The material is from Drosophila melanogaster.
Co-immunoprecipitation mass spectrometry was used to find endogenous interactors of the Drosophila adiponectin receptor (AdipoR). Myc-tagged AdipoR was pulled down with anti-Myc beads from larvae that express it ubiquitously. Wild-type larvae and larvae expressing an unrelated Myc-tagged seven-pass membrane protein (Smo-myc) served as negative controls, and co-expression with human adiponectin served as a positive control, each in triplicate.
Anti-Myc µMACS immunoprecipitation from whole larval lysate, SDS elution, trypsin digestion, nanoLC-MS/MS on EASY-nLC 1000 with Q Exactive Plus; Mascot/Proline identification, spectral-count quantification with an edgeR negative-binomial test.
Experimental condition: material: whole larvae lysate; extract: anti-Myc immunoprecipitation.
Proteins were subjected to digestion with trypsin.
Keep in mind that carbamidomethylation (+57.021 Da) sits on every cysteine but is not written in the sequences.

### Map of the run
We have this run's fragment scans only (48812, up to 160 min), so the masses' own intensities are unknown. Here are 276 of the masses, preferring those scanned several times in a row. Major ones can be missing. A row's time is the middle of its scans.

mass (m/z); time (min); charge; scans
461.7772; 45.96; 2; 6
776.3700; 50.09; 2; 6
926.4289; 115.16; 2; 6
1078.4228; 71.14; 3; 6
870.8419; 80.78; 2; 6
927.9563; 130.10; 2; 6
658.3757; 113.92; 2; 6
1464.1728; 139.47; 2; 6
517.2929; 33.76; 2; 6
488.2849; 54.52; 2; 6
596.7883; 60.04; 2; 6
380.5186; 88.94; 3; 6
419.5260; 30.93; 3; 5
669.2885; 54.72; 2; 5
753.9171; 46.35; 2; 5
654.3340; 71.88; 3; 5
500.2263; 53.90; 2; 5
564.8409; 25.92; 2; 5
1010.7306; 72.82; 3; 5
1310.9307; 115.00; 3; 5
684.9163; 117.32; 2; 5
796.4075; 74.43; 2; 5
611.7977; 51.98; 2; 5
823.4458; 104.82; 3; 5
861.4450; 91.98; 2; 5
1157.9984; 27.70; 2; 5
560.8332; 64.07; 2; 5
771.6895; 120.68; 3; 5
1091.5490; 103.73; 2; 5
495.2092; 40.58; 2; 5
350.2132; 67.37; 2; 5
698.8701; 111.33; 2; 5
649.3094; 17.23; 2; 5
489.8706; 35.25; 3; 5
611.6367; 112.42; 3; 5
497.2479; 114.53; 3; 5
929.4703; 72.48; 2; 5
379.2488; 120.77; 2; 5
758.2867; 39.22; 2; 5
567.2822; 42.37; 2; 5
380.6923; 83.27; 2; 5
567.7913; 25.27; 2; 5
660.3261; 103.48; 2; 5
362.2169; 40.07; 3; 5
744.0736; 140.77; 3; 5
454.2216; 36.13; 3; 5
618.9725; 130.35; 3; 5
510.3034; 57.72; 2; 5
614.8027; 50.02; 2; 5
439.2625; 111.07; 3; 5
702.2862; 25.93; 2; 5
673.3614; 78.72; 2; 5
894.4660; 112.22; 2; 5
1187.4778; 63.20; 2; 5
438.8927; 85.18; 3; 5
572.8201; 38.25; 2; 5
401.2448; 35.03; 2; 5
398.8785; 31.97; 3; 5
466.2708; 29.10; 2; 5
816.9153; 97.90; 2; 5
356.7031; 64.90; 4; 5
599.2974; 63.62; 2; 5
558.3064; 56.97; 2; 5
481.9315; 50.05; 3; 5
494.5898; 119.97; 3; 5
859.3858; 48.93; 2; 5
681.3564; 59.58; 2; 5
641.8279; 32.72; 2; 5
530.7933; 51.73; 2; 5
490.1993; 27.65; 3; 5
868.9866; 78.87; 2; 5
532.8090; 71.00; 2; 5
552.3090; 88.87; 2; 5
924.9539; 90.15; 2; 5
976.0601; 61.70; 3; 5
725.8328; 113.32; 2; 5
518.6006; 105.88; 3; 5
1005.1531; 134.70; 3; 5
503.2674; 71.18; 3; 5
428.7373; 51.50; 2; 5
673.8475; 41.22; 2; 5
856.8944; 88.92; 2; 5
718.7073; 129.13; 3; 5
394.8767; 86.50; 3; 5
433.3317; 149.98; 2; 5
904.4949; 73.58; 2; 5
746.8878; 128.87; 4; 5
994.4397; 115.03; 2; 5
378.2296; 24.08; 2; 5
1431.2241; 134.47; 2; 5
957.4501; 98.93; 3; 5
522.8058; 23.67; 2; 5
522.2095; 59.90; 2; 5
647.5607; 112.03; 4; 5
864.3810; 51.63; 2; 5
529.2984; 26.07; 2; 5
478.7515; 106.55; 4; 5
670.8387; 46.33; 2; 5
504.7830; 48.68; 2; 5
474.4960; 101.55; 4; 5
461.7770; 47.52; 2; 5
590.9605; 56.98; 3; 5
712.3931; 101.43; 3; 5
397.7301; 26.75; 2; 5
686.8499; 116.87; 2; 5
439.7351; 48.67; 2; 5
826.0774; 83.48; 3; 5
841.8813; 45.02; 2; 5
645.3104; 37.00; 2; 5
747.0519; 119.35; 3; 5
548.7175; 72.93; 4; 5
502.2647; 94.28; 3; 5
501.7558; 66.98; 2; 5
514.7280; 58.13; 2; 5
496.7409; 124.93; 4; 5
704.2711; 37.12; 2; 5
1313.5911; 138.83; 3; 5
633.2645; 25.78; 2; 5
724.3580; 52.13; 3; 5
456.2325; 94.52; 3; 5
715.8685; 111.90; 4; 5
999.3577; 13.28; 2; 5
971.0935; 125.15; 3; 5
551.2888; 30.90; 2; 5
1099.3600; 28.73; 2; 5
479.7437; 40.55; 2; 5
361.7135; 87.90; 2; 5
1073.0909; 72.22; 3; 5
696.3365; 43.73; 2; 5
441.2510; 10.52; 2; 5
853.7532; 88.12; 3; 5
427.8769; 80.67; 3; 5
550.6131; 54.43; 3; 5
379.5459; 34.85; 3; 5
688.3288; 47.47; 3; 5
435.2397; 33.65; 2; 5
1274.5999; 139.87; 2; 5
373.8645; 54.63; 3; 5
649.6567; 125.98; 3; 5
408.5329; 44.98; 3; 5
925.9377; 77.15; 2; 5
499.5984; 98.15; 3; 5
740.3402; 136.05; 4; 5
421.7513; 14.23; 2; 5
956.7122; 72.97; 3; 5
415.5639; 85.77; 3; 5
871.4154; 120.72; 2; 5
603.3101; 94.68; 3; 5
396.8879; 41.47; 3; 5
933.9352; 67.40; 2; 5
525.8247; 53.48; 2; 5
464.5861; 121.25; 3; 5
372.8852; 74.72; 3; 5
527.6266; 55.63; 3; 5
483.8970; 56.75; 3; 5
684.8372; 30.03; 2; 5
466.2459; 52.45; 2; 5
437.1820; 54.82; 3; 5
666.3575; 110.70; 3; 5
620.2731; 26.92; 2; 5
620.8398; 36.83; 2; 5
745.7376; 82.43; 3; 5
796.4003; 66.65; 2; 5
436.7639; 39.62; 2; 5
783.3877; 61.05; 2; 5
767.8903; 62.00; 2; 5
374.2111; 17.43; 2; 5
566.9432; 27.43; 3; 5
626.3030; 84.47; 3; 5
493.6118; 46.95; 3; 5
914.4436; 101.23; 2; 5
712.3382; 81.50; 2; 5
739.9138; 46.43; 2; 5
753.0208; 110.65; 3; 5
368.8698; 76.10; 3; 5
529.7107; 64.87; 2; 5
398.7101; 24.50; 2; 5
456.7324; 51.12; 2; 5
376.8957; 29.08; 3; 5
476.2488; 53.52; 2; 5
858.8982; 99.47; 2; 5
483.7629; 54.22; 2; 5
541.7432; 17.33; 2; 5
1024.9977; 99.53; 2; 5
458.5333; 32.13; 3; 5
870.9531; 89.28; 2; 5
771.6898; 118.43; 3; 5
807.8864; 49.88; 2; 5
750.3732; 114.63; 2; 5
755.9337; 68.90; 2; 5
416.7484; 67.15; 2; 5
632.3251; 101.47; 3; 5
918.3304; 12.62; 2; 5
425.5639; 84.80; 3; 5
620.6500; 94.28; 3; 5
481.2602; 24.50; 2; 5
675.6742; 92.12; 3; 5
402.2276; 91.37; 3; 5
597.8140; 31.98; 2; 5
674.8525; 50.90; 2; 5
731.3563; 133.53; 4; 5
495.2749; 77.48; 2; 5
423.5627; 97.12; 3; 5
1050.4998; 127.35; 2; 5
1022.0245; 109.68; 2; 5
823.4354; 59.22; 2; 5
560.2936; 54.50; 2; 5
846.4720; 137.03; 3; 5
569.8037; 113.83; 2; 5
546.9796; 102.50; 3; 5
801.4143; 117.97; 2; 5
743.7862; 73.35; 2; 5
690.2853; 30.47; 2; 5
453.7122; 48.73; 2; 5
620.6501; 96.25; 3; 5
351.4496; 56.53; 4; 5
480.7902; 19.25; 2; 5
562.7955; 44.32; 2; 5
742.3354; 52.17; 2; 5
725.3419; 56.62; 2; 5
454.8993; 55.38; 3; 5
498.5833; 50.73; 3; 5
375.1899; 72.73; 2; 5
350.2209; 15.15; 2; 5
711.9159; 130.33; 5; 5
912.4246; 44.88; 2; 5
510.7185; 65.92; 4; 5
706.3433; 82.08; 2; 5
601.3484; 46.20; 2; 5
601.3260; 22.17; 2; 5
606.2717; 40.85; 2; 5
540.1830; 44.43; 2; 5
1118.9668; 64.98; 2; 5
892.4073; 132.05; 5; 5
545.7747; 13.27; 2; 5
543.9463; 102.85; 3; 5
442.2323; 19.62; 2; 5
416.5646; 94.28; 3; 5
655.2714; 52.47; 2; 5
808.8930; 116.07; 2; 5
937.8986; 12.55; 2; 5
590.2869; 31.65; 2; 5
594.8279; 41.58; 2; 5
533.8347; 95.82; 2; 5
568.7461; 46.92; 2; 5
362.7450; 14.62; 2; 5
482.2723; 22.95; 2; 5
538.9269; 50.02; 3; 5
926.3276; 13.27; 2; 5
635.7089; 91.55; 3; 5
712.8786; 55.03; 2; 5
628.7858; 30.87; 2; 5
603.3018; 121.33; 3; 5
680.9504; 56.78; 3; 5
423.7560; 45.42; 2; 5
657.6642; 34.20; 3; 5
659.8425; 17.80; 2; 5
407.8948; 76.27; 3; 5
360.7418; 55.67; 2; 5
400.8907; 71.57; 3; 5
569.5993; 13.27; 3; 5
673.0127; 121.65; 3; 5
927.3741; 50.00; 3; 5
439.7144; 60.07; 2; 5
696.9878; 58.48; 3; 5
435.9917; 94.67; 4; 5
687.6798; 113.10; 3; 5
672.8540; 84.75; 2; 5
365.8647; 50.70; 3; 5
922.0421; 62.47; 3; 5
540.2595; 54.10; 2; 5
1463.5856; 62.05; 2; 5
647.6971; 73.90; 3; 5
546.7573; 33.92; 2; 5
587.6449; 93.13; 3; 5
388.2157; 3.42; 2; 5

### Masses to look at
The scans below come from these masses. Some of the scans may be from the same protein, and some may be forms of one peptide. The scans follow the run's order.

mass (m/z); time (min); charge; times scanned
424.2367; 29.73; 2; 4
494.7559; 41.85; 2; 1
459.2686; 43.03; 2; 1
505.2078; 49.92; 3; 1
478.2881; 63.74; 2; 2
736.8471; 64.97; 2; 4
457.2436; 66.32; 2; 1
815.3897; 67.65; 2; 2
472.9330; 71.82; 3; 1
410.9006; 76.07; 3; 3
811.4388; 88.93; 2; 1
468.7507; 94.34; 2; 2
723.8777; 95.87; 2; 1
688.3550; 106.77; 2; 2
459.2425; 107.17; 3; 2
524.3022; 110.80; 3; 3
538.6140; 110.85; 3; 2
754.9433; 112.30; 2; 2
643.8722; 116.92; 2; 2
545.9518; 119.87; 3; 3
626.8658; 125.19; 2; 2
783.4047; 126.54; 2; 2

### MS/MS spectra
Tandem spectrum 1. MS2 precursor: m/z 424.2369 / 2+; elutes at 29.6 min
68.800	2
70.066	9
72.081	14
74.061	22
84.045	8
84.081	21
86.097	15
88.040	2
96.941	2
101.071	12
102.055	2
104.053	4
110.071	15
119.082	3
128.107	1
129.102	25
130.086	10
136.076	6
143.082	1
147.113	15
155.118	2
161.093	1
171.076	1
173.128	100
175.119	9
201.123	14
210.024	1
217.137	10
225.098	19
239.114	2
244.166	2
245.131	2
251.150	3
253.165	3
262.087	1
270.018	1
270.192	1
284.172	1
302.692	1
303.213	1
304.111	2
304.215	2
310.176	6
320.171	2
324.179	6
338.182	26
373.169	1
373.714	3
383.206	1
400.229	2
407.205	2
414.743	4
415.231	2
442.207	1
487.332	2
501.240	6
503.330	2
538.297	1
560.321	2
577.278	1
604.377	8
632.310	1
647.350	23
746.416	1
Explained peaks:
y1 +K: 147.11
y2 +Y: 310.18
y4 +HL: 560.32
y5 +S: 647.35
y5++: 324.18
y6 +V: 746.42
y6++: 373.71
b2 +TV: 201.12
b5 +SHL: 538.30
y1-H2O: 129.10
y1-NH3: 130.09
b4-H2O: 407.21
a1: 74.06
a2: 173.13
p-H2O++: 415.23
internal-SH: 225.10
internal-HL: 251.15
internal-SHL-H2O: 320.17
internal-SHL: 338.18
Imm-V: 72.08
Imm-K-NH3: 84.08
Imm-L/I: 86.10
Imm-H: 110.07
Imm-Y: 136.08
Top candidate: TVSHLYK (99%)
Protein: Myosin heavy chain, non-muscle (zip, Q99323)

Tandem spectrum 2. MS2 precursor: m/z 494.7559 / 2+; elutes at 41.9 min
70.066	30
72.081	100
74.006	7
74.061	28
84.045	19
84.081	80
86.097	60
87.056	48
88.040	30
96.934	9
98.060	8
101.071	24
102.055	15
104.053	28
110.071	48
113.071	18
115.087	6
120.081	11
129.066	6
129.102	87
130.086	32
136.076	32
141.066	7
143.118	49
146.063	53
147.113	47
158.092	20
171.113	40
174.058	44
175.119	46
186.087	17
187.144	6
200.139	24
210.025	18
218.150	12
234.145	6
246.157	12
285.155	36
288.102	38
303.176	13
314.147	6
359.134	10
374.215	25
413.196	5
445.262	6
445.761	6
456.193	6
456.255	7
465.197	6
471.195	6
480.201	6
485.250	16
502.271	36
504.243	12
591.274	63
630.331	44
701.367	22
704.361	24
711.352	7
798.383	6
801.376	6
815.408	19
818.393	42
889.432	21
Explained peaks:
y1 +R: 175.12
y2 +A: 246.16
y4 +EE: 504.24
y5 +S: 591.27
y6 +L: 704.36
y7 +N: 818.39
y8 +A: 889.43
b2 +VA: 171.11
b3 +N: 285.16
y1-NH3: 158.09
y7-NH3: 801.38
a2: 143.12
Imm-V: 72.08
Imm-E-H2O: 84.05
Imm-L/I: 86.10
Imm-N: 87.06
Imm-E: 102.06
Top candidate: VANLSEEAR (99%)
Protein: Protein cueball (cue, Q95RU0)

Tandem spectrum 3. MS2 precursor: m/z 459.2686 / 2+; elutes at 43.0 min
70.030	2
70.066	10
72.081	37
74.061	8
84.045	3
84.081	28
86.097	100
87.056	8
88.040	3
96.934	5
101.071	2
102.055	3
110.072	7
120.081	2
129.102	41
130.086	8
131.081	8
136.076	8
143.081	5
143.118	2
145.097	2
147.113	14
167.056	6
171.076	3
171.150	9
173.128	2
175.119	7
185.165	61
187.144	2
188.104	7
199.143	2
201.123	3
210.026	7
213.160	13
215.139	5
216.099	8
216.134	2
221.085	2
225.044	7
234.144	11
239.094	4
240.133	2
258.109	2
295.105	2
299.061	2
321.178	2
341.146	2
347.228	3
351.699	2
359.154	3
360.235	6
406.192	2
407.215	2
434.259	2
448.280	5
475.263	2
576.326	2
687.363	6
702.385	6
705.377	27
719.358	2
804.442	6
Explained peaks:
y1 +K: 147.11
y2 +S: 234.14
y3 +L: 347.23
y4 +T: 448.28
y5 +Q: 576.33
y6 +E: 705.38
y7 +V: 804.44
b2 +LV: 213.16
y1-H2O: 129.10
y1-NH3: 130.09
y2-H2O: 216.13
y6-H2O: 687.36
a2: 185.17
internal-LS-CO: 173.13
internal-TL-CO: 187.14
internal-LS: 201.12
internal-TL: 215.14
internal-EQ: 258.11
internal-EQT-H2O: 341.15
internal-EQT: 359.15
Imm-V: 72.08
Imm-T: 74.06
Imm-E-H2O: 84.05
Imm-K-NH3: 84.08
Imm-L/I: 86.10
Imm-Q: 101.07
Imm-E: 102.06
Top candidate: LVEQTLSK (99%)
Protein: Protein cueball (cue, Q95RU0)

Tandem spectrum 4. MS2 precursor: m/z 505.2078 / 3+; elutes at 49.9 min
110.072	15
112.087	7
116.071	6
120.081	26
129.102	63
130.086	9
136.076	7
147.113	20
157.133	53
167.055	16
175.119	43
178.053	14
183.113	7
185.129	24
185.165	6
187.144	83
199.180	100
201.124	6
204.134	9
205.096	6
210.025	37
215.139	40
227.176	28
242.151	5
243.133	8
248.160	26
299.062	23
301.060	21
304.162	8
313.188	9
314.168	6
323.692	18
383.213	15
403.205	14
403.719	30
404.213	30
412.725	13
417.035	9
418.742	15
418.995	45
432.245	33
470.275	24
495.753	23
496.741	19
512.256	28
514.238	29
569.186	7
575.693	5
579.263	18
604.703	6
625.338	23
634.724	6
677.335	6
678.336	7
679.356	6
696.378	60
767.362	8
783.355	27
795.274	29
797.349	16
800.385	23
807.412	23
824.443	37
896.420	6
Explained peaks: -
Top candidate: no confident match
Several fragments fit a peptide of similar m/z: ALQALEHAR [z=2] - y1 175.12, b2 185.13, b3 313.19, y3 383.21, y4 512.26, y5 625.34, y6 696.38, y7 824.44

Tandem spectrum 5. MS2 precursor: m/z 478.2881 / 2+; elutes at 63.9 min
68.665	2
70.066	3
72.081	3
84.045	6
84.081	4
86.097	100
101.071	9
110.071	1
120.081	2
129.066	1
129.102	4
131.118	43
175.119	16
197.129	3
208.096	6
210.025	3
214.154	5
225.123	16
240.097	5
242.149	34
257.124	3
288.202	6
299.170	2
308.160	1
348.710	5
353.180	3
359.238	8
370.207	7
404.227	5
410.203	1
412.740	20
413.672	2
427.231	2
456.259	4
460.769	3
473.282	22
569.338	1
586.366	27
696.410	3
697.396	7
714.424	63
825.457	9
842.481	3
Explained peaks:
y1 +R: 175.12
y2 +I: 288.20
y3 +A: 359.24
y4 +N: 473.28
y5 +L: 586.37
y6 +Q: 714.42
y7 +Q: 842.48
b2 +LQ: 242.15
b3 +Q: 370.21
y4-NH3: 456.26
y5-NH3: 569.34
y6-NH3: 697.40
y7-NH3: 825.46
b2-NH3: 225.12
b3-NH3: 353.18
a2: 214.15
internal-QQ: 257.12
internal-LNA: 299.17
internal-QLNA: 427.23
Imm-Q-NH3: 84.05
Imm-L/I: 86.10
Imm-Q: 101.07
Top candidate: LQQLNAIR (99%)
Protein: Myosin heavy chain, non-muscle (zip, Q99323)

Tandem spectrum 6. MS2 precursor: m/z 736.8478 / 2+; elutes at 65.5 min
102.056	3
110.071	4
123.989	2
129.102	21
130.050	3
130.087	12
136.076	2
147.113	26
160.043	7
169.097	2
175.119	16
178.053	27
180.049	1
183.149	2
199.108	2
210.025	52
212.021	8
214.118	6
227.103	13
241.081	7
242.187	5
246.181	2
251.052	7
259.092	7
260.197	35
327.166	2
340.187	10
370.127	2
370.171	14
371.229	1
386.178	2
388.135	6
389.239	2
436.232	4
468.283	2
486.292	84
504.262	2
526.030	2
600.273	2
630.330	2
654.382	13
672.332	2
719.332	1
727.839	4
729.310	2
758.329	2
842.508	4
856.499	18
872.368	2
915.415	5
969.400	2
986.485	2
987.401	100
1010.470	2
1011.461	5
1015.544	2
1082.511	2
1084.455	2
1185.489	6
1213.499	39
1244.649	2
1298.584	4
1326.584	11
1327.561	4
Explained peaks:
y1 +K: 147.11
y2 +L: 260.20
y3 +E: 389.24
y4 +P: 486.29
y7++ +RND: 436.23
y8 +D: 986.49
y11++ +EEV: 672.33
b1 +[Acetyl]-S: 130.05
b2 +E: 259.09
b3 +E: 388.14
b6 +VDR: 758.33
b7 +N: 872.37
b8 +D: 987.40
b9 +P: 1084.46
b10 +E: 1213.50
b11 +L: 1326.58
y1-H2O: 129.10
y1-NH3: 130.09
y2-H2O: 242.19
y3-H2O: 371.23
y4-H2O: 468.28
b2-H2O: 241.08
b3-H2O: 370.13
b8-H2O: 969.40
a1: 102.06
a11: 1298.58
p-H2O++: 727.84
internal-PE-CO: 199.11
internal-PE: 227.10
internal-PEL: 340.19
internal-DRN: 386.18
Top candidate: [Acetyl]-SEEVDRNDPELK (99%)
Protein: Myosin heavy chain, non-muscle (zip, Q99323)

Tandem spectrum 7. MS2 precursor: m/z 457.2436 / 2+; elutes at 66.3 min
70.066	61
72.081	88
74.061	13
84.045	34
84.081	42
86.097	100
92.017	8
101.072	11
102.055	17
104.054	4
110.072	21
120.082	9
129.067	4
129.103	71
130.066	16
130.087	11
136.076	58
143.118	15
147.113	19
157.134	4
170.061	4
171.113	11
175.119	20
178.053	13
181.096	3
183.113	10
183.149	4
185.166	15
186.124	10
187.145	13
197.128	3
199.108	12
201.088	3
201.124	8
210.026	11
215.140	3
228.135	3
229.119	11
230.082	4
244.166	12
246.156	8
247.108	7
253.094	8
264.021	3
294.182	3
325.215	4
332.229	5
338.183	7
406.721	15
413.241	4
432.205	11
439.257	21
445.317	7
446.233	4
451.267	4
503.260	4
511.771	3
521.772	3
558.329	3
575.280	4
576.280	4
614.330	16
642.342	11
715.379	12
Explained peaks:
y1 +R: 175.12
y2 +Y: 338.18
y3 +L: 451.27
y4 +Y: 614.33
y5 +T: 715.38
y6++ +P: 406.72
b2 +TP: 199.11
b2-H2O: 181.10
a1: 74.06
a2: 171.11
Imm-P: 70.07
Imm-L/I: 86.10
Imm-Y: 136.08
Top candidate: TPTYLYR (99%)
Protein: carboxylesterase (alpha-Est2, Q961N0)

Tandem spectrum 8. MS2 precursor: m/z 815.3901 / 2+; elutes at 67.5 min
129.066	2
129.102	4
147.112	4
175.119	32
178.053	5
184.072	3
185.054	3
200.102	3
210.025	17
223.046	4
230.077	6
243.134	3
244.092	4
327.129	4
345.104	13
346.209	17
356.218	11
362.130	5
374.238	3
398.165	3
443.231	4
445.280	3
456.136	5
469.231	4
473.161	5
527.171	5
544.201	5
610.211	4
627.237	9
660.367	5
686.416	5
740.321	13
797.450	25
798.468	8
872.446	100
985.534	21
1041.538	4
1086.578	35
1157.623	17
Explained peaks:
y1 +K: 147.11
y3 +AQ: 346.21
y4 +V: 445.28
y6 +NT: 660.37
y8 +PD: 872.45
y9 +L: 985.53
y10 +T: 1086.58
y11 +A: 1157.62
b2 +NN[Deamidated]: 230.08
b3 +D: 345.10
b4 +Q: 473.16
b5 +A: 544.20
y1-H2O: 129.10
b4-NH3: 456.14
b5-NH3: 527.17
b6-H2O: 627.24
b7-H2O: 740.32
internal-QA: 200.10
internal-DQ: 244.09
internal-PDN: 327.13
Top candidate: NN[Deamidated]DQATLPDNTVAQK (55%); or N[Deamidated]NDQATLPDNTVAQK (45%)
The site of the modification is ambiguous.
Protein: Myosin heavy chain, non-muscle (zip, Q99323)

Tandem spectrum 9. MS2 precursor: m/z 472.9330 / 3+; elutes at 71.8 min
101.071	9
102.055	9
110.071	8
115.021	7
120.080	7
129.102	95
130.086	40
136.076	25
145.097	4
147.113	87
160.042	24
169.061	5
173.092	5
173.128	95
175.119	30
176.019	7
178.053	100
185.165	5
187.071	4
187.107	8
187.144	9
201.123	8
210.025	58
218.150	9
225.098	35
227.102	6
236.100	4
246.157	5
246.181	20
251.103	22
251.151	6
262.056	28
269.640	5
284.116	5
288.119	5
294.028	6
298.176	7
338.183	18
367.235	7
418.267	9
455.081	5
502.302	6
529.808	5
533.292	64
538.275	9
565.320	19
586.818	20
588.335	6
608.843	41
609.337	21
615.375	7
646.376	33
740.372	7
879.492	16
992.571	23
Relative to scan 1, this peptide measures about 569.32 Da heavier. Recurring here: scan 1's b2 and y1. Moved by the same mass, divided by the ion's charge: scan 1's y2 to 879.49 (y7 here), y5++ to 608.84 (y10++ here).
Explained peaks:
y1 +K: 147.11
y2 +A: 218.15
y5 +EQL: 588.34
y7 +YK: 879.49
y8 +L: 992.57
y9++ +H: 565.32
y10++ +S: 608.84
b2 +TV: 201.12
y1-H2O: 129.10
y1-NH3: 130.09
a2: 173.13
internal-SHL: 338.18
Imm-Q: 101.07
Imm-E: 102.06
Imm-H: 110.07
Imm-Y: 136.08
Top candidate: TVSHLYKEQLAK (99%)
Protein: Myosin heavy chain, non-muscle (zip, Q99323)

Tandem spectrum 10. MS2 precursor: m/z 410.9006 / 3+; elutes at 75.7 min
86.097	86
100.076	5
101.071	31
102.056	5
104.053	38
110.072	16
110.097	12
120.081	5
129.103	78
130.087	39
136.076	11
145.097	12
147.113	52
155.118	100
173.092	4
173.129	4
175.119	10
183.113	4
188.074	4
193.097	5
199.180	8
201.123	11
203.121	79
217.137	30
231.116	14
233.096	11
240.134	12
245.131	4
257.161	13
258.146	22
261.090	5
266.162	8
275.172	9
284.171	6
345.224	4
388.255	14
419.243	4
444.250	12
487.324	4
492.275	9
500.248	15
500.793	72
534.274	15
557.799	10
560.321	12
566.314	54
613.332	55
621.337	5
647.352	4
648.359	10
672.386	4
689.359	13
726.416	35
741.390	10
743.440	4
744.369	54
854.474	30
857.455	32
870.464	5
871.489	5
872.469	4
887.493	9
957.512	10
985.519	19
Explained peaks:
y1 +K: 147.11
y2 +Q: 275.17
y3 +I: 388.26
y7: 887.49
y7++: 444.25
y8++ +I: 500.79
y9++ +M: 566.31
b2 +VM: 231.12
y1-H2O: 129.10
y1-NH3: 130.09
y2-H2O: 257.16
y2-NH3: 258.15
y7-NH3: 870.46
y8-NH3++: 492.28
y9-NH3++: 557.80
a2: 203.12
internal-MI-CO: 217.14
internal-MI: 245.13
internal-LRDD: 500.25
Imm-L/I: 86.10
Imm-Q: 101.07
Imm-M: 104.05
Top candidate: VMILRDDIQK (99%)
Protein: Myosin heavy chain, non-muscle (zip, Q99323)

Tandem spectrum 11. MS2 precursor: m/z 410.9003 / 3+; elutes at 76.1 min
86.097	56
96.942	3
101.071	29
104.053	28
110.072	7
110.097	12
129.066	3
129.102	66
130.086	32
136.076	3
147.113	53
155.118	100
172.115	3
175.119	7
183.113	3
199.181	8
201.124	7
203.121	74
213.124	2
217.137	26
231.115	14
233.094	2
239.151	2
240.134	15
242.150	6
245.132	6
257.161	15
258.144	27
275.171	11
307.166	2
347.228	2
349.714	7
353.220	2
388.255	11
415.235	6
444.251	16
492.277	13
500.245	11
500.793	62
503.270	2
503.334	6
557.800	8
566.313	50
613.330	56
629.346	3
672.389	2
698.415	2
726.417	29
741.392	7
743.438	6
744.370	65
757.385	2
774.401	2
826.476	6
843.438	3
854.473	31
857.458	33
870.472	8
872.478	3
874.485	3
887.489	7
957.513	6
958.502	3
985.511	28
Same precursor as scan 10 and at about the same time. The peaks in common include that scan's b2, y1, y2, y3, y7, y7++, y8++ and y9++.
Explained peaks:
y1 +K: 147.11
y2 +Q: 275.17
y3 +I: 388.26
y7: 887.49
y7++: 444.25
y8++ +I: 500.79
y9++ +M: 566.31
b2 +VM: 231.12
b7: 843.44
y1-H2O: 129.10
y1-NH3: 130.09
y2-H2O: 257.16
y2-NH3: 258.14
y6-NH3: 757.39
y7-NH3: 870.47
y8-NH3++: 492.28
y9-NH3++: 557.80
a2: 203.12
internal-MI-CO: 217.14
internal-IQ: 242.15
internal-MI: 245.13
internal-LRDD: 500.25
Imm-L/I: 86.10
Imm-Q: 101.07
Imm-M: 104.05
Top candidate: VMILRDDIQK (99%)
Protein: Myosin heavy chain, non-muscle (zip, Q99323)

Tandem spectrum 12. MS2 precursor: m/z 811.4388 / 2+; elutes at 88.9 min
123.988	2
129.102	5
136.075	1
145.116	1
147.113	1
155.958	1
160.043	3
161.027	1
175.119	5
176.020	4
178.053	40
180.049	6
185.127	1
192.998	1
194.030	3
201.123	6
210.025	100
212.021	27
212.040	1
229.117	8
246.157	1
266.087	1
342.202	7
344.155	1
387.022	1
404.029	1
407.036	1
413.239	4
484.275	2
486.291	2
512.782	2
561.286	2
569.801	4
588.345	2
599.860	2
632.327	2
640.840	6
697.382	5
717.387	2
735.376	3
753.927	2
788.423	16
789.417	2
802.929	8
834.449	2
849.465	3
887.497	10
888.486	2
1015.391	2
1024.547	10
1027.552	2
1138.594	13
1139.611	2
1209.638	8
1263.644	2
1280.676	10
Explained peaks:
y1 +R: 175.12
y2 +A: 246.16
y5 +QTI: 588.35
y6 +E: 717.39
y7 +A: 788.42
y8 +V: 887.50
y9 +H: 1024.55
y9++: 512.78
y10 +N: 1138.59
y10++: 569.80
y11 +A: 1209.64
y12 +A: 1280.68
y12++: 640.84
y13++ +I: 697.38
y14++ +L: 753.93
b2 +DL: 229.12
b3 +I: 342.20
b4 +A: 413.24
b5 +A: 484.28
b7 +NH: 735.38
b8 +V: 834.45
b12: 1263.64
b12++: 632.33
y10-NH3++: 561.29
a2: 201.12
p-NH3++: 802.93
Top candidate: DLIAANHVAEQTIAR (99%)
Protein: Protein cueball (cue, Q95RU0)

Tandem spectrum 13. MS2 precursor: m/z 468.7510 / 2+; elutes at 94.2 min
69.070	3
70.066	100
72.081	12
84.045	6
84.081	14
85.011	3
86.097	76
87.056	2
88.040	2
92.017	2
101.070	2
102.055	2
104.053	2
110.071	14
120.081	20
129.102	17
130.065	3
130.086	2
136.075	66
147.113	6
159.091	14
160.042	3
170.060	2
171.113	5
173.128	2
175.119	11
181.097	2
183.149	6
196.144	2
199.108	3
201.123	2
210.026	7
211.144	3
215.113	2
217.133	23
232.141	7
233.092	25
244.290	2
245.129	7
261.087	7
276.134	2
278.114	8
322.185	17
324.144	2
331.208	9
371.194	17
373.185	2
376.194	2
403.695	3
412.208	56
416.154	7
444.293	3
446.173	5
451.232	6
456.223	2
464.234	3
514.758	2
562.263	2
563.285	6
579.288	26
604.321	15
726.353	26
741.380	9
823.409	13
Explained peaks:
y1 +R: 175.12
y2 +F: 322.19
y3 +E: 451.23
y4 +Q: 579.29
y5 +F: 726.35
y6 +P: 823.41
y6++: 412.21
b2 +IP: 211.14
y4-NH3: 562.26
y6-NH3++: 403.70
a2: 183.15
internal-PF-CO: 217.13
internal-PF: 245.13
internal-FQ: 276.13
internal-PFQ: 373.19
Imm-P: 70.07
Imm-E-H2O: 84.05
Imm-L/I: 86.10
Imm-Q: 101.07
Imm-E: 102.06
Imm-F: 120.08
Top candidate: IPFQEFR (99%)
Protein: Myosin heavy chain, non-muscle (zip, Q99323)
Probable co-eluting peptide: YNPTWHCIVGR [z=3] - y2 232.14, b2 278.11, y3 331.21, y4 444.29, y5 604.32, y6 741.38

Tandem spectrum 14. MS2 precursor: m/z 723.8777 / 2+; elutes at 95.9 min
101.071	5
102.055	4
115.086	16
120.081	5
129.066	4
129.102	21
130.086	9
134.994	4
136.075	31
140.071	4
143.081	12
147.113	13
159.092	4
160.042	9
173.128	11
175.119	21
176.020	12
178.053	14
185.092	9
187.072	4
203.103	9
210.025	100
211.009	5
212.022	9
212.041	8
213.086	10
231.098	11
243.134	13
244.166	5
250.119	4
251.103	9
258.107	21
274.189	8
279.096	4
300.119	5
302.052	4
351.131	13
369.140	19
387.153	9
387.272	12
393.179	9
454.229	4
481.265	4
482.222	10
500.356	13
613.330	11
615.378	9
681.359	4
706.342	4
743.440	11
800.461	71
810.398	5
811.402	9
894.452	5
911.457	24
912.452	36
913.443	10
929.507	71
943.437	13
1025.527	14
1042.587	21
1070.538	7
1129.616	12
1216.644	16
Explained peaks:
y1 +R: 175.12
y2 +V: 274.19
y3 +L: 387.27
y4 +L: 500.36
y5 +D: 615.38
y6 +Q: 743.44
y7 +G: 800.46
y8 +E: 929.51
y9 +L: 1042.59
y10 +S: 1129.62
y11 +S: 1216.64
b2 +ET: 231.10
b2-H2O: 213.09
b3-H2O: 300.12
b4-H2O: 387.15
a1: 102.06
a2: 203.10
Imm-Q: 101.07
Top candidate: ETSSLEGQDLLVR (99%)
Protein: carboxylesterase (alpha-Est2, Q961N0)

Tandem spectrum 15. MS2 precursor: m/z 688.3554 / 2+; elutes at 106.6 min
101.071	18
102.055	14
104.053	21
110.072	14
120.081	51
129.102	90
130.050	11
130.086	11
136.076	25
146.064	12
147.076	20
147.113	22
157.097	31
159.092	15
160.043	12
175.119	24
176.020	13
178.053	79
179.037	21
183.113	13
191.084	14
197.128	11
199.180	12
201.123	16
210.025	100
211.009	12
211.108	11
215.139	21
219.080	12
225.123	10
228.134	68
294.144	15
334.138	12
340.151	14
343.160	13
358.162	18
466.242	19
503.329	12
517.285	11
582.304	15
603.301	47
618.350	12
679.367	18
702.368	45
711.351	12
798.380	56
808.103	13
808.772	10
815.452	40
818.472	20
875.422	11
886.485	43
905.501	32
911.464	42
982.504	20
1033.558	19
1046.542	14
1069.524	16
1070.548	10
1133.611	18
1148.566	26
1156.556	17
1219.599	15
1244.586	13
Explained peaks:
y1 +R: 175.12
y4 +YAG: 466.24
y5 +H: 603.30
y6 +V: 702.37
y7 +I: 815.45
y8 +A: 886.49
y9 +F: 1033.56
y9++: 517.29
b2 +GV: 157.10
b3 +A: 228.13
b4 +D: 343.16
a2: 129.10
internal-ADF: 334.14
Imm-H: 110.07
Imm-F: 120.08
Imm-Y: 136.08
Top candidate: GVADFAIVHYAGR (90%)
Protein: Myosin heavy chain, non-muscle (zip, Q99323)

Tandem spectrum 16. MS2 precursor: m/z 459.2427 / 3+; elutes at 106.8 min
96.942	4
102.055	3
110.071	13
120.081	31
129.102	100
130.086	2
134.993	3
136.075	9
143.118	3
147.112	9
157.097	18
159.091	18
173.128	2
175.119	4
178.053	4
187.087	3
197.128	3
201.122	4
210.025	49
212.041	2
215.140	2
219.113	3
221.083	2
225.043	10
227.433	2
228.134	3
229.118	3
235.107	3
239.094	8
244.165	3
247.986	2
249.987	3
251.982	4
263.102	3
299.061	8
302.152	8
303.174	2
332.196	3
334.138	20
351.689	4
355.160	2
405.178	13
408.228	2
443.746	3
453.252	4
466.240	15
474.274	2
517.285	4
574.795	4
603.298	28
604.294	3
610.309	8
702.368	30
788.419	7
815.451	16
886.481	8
Same neutral mass as scan 15, at another charge and at about the same time. Recurring here: scan 15's b3, y1, y4, y5, y6, y7, y8 and y9++.
Explained peaks:
y1 +R: 175.12
y3 +AG: 303.17
y4 +Y: 466.24
y5 +H: 603.30
y5++: 302.15
y6 +V: 702.37
y6++: 351.69
y7 +I: 815.45
y7++: 408.23
y8 +A: 886.48
y8++: 443.75
y9++ +F: 517.29
y10++ +D: 574.80
y11++ +A: 610.31
b2 +GV: 157.10
b3 +A: 228.13
a2: 129.10
internal-FA: 219.11
internal-YA: 235.11
internal-DF: 263.10
internal-FAI: 332.20
internal-ADF: 334.14
internal-ADFA: 405.18
Imm-H: 110.07
Imm-F: 120.08
Imm-Y: 136.08
Top candidate: GVADFAIVHYAGR (99%)
Protein: Myosin heavy chain, non-muscle (zip, Q99323)

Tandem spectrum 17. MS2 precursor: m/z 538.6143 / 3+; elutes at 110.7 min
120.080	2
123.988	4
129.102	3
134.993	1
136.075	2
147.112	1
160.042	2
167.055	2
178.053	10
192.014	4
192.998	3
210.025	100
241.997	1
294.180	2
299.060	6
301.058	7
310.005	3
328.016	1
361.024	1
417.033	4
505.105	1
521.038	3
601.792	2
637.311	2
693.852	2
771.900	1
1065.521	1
Explained peaks:
y1 +K: 147.11
y2 +F: 294.18
y8: 1065.52
y9++ +H: 601.79
y10++ +A: 637.31
y11++ +L: 693.85
y13++ +GV: 771.90
y1-H2O: 129.10
Imm-F: 120.08
Top candidate: AGVLAHLEEERDFK (90%)
Protein: Myosin heavy chain, non-muscle (zip, Q99323)

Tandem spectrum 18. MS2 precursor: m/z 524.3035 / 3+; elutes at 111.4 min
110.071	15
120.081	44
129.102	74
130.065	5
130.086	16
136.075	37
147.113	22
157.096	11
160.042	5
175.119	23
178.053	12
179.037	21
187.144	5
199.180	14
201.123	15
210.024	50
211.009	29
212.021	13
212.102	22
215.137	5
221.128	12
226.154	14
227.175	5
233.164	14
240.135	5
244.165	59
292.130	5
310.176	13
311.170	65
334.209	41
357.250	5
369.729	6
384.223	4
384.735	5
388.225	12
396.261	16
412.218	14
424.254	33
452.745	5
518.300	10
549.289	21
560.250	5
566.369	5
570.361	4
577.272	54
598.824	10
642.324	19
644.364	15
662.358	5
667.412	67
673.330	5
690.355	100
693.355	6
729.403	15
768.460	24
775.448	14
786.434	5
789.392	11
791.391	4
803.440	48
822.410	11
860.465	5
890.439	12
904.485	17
Explained peaks:
y1 +K: 147.11
y2 +P: 244.17
y3 +I: 357.25
y5 +NV: 570.36
y6 +P: 667.41
y6++: 334.21
y7 +T: 768.46
y7++: 384.74
b4: 577.27
b5 +L: 690.36
b6 +L: 803.44
b7 +T: 904.49
b7++: 452.75
y1-H2O: 129.10
y1-NH3: 130.09
y2-H2O: 226.15
b4-NH3: 560.25
b5-NH3: 673.33
b9-H2O++: 549.29
b10-H2O++: 598.82
a5: 662.36
a6: 775.45
p-H2O+++: 518.30
internal-LT-CO: 187.14
internal-LL-CO: 199.18
internal-PN: 212.10
internal-LT: 215.14
internal-LL: 227.18
internal-PNV: 311.17
internal-TPNV: 412.22
internal-PNVI: 424.25
Imm-Y: 136.08
Top candidate: QRYELLTPNVIPK (99%)
Protein: Myosin heavy chain, non-muscle (zip, Q99323)

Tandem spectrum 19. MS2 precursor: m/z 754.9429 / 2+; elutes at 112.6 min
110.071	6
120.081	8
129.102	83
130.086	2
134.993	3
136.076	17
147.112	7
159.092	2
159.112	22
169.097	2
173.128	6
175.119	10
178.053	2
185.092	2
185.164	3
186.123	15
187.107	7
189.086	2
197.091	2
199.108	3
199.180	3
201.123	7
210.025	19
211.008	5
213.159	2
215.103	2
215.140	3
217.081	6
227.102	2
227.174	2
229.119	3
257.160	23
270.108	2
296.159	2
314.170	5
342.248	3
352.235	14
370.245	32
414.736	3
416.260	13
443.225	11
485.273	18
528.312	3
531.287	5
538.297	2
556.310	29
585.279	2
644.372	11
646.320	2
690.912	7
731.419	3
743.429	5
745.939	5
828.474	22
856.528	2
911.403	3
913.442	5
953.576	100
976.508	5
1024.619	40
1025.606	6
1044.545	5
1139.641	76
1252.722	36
Explained peaks:
y1 +R: 175.12
y3 +QL: 416.26
y4 +D: 531.29
y5 +L: 644.37
y7 +LV: 856.53
y8 +P: 953.58
y9 +A: 1024.62
y10 +D: 1139.64
y11 +I: 1252.72
y12++ +K: 690.91
b3 +AGK: 257.16
b4 +I: 370.25
b5 +D: 485.27
b6 +A: 556.31
b4-H2O: 352.24
b6-H2O: 538.30
a4: 342.25
a6: 528.31
p-H2O++: 745.94
internal-AP: 169.10
internal-LV-CO: 185.16
internal-GK: 186.12
internal-ID-CO: 201.12
internal-LV: 213.16
internal-ID: 229.12
Top candidate: AGKIDAPLVLDQLR (99%)
Protein: Myosin heavy chain, non-muscle (zip, Q99323)

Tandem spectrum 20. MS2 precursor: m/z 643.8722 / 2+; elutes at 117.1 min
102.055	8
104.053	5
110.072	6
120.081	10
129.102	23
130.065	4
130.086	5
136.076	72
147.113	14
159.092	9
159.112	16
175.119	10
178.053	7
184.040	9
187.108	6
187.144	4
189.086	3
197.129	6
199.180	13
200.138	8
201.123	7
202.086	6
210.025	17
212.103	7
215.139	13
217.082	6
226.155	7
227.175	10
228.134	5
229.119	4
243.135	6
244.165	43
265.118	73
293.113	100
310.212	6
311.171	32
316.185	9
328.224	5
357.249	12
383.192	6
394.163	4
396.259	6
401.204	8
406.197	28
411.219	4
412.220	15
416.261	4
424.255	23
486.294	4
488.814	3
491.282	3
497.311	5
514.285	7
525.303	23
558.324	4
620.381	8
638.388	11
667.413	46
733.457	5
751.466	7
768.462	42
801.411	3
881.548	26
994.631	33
Compared with scan 18, this peptide measures about 284.16 Da lighter. Shared peaks include that scan's y1, y2, y3, y6 and y7. Shifted by that mass: that scan's b4 to 293.11 (b2 here), b5 to 406.20 (b3 here).
Explained peaks:
y1 +K: 147.11
y2 +P: 244.17
y3 +I: 357.25
y6 +PNV: 667.41
y7 +T: 768.46
y8 +L: 881.55
y9 +L: 994.63
b2 +YE: 293.11
b3 +L: 406.20
y1-H2O: 129.10
y1-NH3: 130.09
y2-H2O: 226.16
y9-H2O++: 488.81
a2: 265.12
internal-LT-CO: 187.14
internal-LT-H2O: 197.13
internal-LL-CO: 199.18
internal-PN: 212.10
internal-LT: 215.14
internal-LL: 227.18
internal-EL: 243.14
internal-VIP: 310.21
internal-PNV: 311.17
internal-LLT: 328.22
internal-TPNV: 412.22
internal-PNVI: 424.26
Imm-E: 102.06
Imm-Y: 136.08
Top candidate: YELLTPNVIPK (99%)
Protein: Myosin heavy chain, non-muscle (zip, Q99323)

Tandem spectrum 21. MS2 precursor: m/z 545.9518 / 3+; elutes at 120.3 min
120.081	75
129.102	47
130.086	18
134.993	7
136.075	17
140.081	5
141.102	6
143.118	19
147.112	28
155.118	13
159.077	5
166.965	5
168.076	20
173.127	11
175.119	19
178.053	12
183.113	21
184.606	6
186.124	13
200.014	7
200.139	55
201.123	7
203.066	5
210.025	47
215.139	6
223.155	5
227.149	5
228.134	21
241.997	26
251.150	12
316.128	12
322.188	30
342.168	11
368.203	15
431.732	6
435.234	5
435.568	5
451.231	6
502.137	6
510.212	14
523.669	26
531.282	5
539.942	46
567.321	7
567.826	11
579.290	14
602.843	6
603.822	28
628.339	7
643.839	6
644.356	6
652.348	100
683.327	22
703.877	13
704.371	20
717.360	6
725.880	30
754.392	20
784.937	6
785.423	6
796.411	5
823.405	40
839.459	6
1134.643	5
Against scan 13, this peptide measures about 699.35 Da heavier. The peaks in common include that scan's y1, y2, y3, y4 and y6.
Explained peaks:
y1 +R: 175.12
y2 +F: 322.19
y3 +E: 451.23
y4 +Q: 579.29
y6 +PF: 823.41
y9++ +NRI: 603.82
y10++ +P: 652.35
y10+++: 435.23
y11++ +F: 725.88
y12++ +G: 754.39
y10-NH3++: 643.84
y11-NH3++: 717.36
b2-H2O: 168.08
b3-NH3: 316.13
b6-NH3: 683.33
b6-NH3++: 342.17
b7-NH3: 796.41
p-H2O+++: 539.94
internal-PNR: 368.20
Imm-F: 120.08
y10+++ iso1: 435.57
Top candidate: QGFPNRIPFQEFR (99%)
Protein: Myosin heavy chain, non-muscle (zip, Q99323)

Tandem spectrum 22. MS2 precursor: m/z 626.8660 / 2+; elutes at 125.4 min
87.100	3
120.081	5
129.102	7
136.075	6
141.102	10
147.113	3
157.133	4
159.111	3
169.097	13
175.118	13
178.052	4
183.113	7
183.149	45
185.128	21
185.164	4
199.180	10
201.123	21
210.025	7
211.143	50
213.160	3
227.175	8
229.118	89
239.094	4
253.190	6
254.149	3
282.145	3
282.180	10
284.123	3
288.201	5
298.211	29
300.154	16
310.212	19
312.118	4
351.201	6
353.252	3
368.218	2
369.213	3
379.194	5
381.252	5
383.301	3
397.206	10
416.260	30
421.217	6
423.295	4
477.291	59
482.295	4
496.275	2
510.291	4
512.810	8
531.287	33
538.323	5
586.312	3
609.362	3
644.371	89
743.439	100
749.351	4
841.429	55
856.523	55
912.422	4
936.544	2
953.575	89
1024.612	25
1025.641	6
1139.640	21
Against scan 19, this peptide measures about 256.15 Da lighter. The peaks in common include scan 19's y1, y3, y4, y5, y7, y8, y9 and y10. Shifted by that mass: that scan's b5 to 229.12 (b2 here), b6 to 300.15 (b3 here).
Explained peaks:
y1 +R: 175.12
y2 +L: 288.20
y3 +Q: 416.26
y4 +D: 531.29
y5 +L: 644.37
y6 +V: 743.44
y7 +L: 856.52
y8 +P: 953.58
y8++: 477.29
y9 +A: 1024.61
y9++: 512.81
y10 +D: 1139.64
b2 +ID: 229.12
b3 +A: 300.15
b4 +P: 397.21
b5 +L: 510.29
b6 +V: 609.36
y8-NH3: 936.54
b3-H2O: 282.15
b4-H2O: 379.19
a2: 201.12
a4: 369.21
a5: 482.30
internal-AP-CO: 141.10
internal-AP: 169.10
internal-PL-CO: 183.15
internal-LV-CO: 185.16
internal-PL: 211.14
internal-LV: 213.16
internal-APL: 282.18
internal-DAP: 284.12
internal-PLV: 310.21
internal-APLV: 381.25
internal-PLVL: 423.30
internal-PLVLD: 538.32
Top candidate: IDAPLVLDQLR (99%)
Protein: Myosin heavy chain, non-muscle (zip, Q99323)

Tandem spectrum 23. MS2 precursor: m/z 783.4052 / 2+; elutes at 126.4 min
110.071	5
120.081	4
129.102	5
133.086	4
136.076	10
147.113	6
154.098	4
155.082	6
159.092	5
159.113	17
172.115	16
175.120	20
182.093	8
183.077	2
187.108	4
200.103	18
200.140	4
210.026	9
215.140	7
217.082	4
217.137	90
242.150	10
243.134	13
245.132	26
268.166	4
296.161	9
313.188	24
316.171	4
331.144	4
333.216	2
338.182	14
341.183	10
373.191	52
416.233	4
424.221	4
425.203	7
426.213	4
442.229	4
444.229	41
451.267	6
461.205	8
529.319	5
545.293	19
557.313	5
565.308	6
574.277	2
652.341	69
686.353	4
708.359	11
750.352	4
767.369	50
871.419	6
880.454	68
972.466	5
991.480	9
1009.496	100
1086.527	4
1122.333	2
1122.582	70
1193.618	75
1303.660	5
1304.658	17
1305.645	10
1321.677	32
Explained peaks:
y1 +R: 175.12
y2 +Y: 338.18
y3 +L: 451.27
y4 +N: 565.31
y5 +S: 652.34
y6 +D: 767.37
y7 +L: 880.45
y8 +E: 1009.50
y9 +L: 1122.58
y10 +A: 1193.62
y11 +Q: 1321.68
b2 +MI: 245.13
b3 +Q: 373.19
b4 +A: 444.23
b5 +L: 557.31
b6 +E: 686.35
y8-H2O: 991.48
y11-H2O: 1303.66
y11-NH3: 1304.66
b4-H2O: 426.21
a2: 217.14
a4: 416.23
a5: 529.32
internal-QA: 200.10
internal-LE-CO: 215.14
internal-IQ: 242.15
internal-LE: 243.13
internal-IQA: 313.19
internal-QALE: 442.23
Imm-Y: 136.08
Top candidate: MIQALELDSNLYR (99%)
Protein: Myosin heavy chain, non-muscle (zip, Q99323)

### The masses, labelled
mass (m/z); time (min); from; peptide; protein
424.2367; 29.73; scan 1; TVSHLYK; zip
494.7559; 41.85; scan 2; VANLSEEAR; cue
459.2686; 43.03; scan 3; LVEQTLSK; cue
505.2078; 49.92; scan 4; unknown; -
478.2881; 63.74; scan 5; LQQLNAIR; zip
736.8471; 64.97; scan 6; [Acetyl]-SEEVDRNDPELK; zip
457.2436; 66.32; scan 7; TPTYLYR; alpha-Est2
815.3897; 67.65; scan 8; NN[Deamidated]DQATLPDNTVAQK (site uncertain); zip
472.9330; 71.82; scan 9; TVSHLYKEQLAK; zip
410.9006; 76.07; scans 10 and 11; VMILRDDIQK; zip
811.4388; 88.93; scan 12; DLIAANHVAEQTIAR; cue
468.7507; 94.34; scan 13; IPFQEFR; zip
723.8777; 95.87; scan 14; ETSSLEGQDLLVR; alpha-Est2
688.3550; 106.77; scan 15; GVADFAIVHYAGR; zip
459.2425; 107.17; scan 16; GVADFAIVHYAGR; zip
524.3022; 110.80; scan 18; QRYELLTPNVIPK; zip
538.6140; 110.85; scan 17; AGVLAHLEEERDFK; zip
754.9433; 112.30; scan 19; AGKIDAPLVLDQLR; zip
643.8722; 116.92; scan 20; YELLTPNVIPK; zip
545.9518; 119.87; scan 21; QGFPNRIPFQEFR; zip
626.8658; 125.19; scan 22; IDAPLVLDQLR; zip
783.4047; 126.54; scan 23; MIQALELDSNLYR; zip

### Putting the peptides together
- Scans 1, 5, 6, 8, 9, 10, 11, 13, 15, 16, 17, 18, 19, 20, 21, 22 and 23: 15 peptides of Myosin heavy chain, non-muscle (zip, Q99323). These scans cover residues 47-58, 116-125, 458-472, 659-671, 736-747, 771-784, 797-822, 834-846, 856-869 and 894-901 of its 2057 residues.
- Scans 2, 3 and 12: 3 peptides of Protein cueball (cue, Q95RU0). These scans cover residues 91-105, 311-319 and 618-625 of its 644 residues.
- Scans 7 and 14: 2 peptides of carboxylesterase (alpha-Est2, Q961N0). These scans cover residues 380-392 and 439-445 of its 566 residues.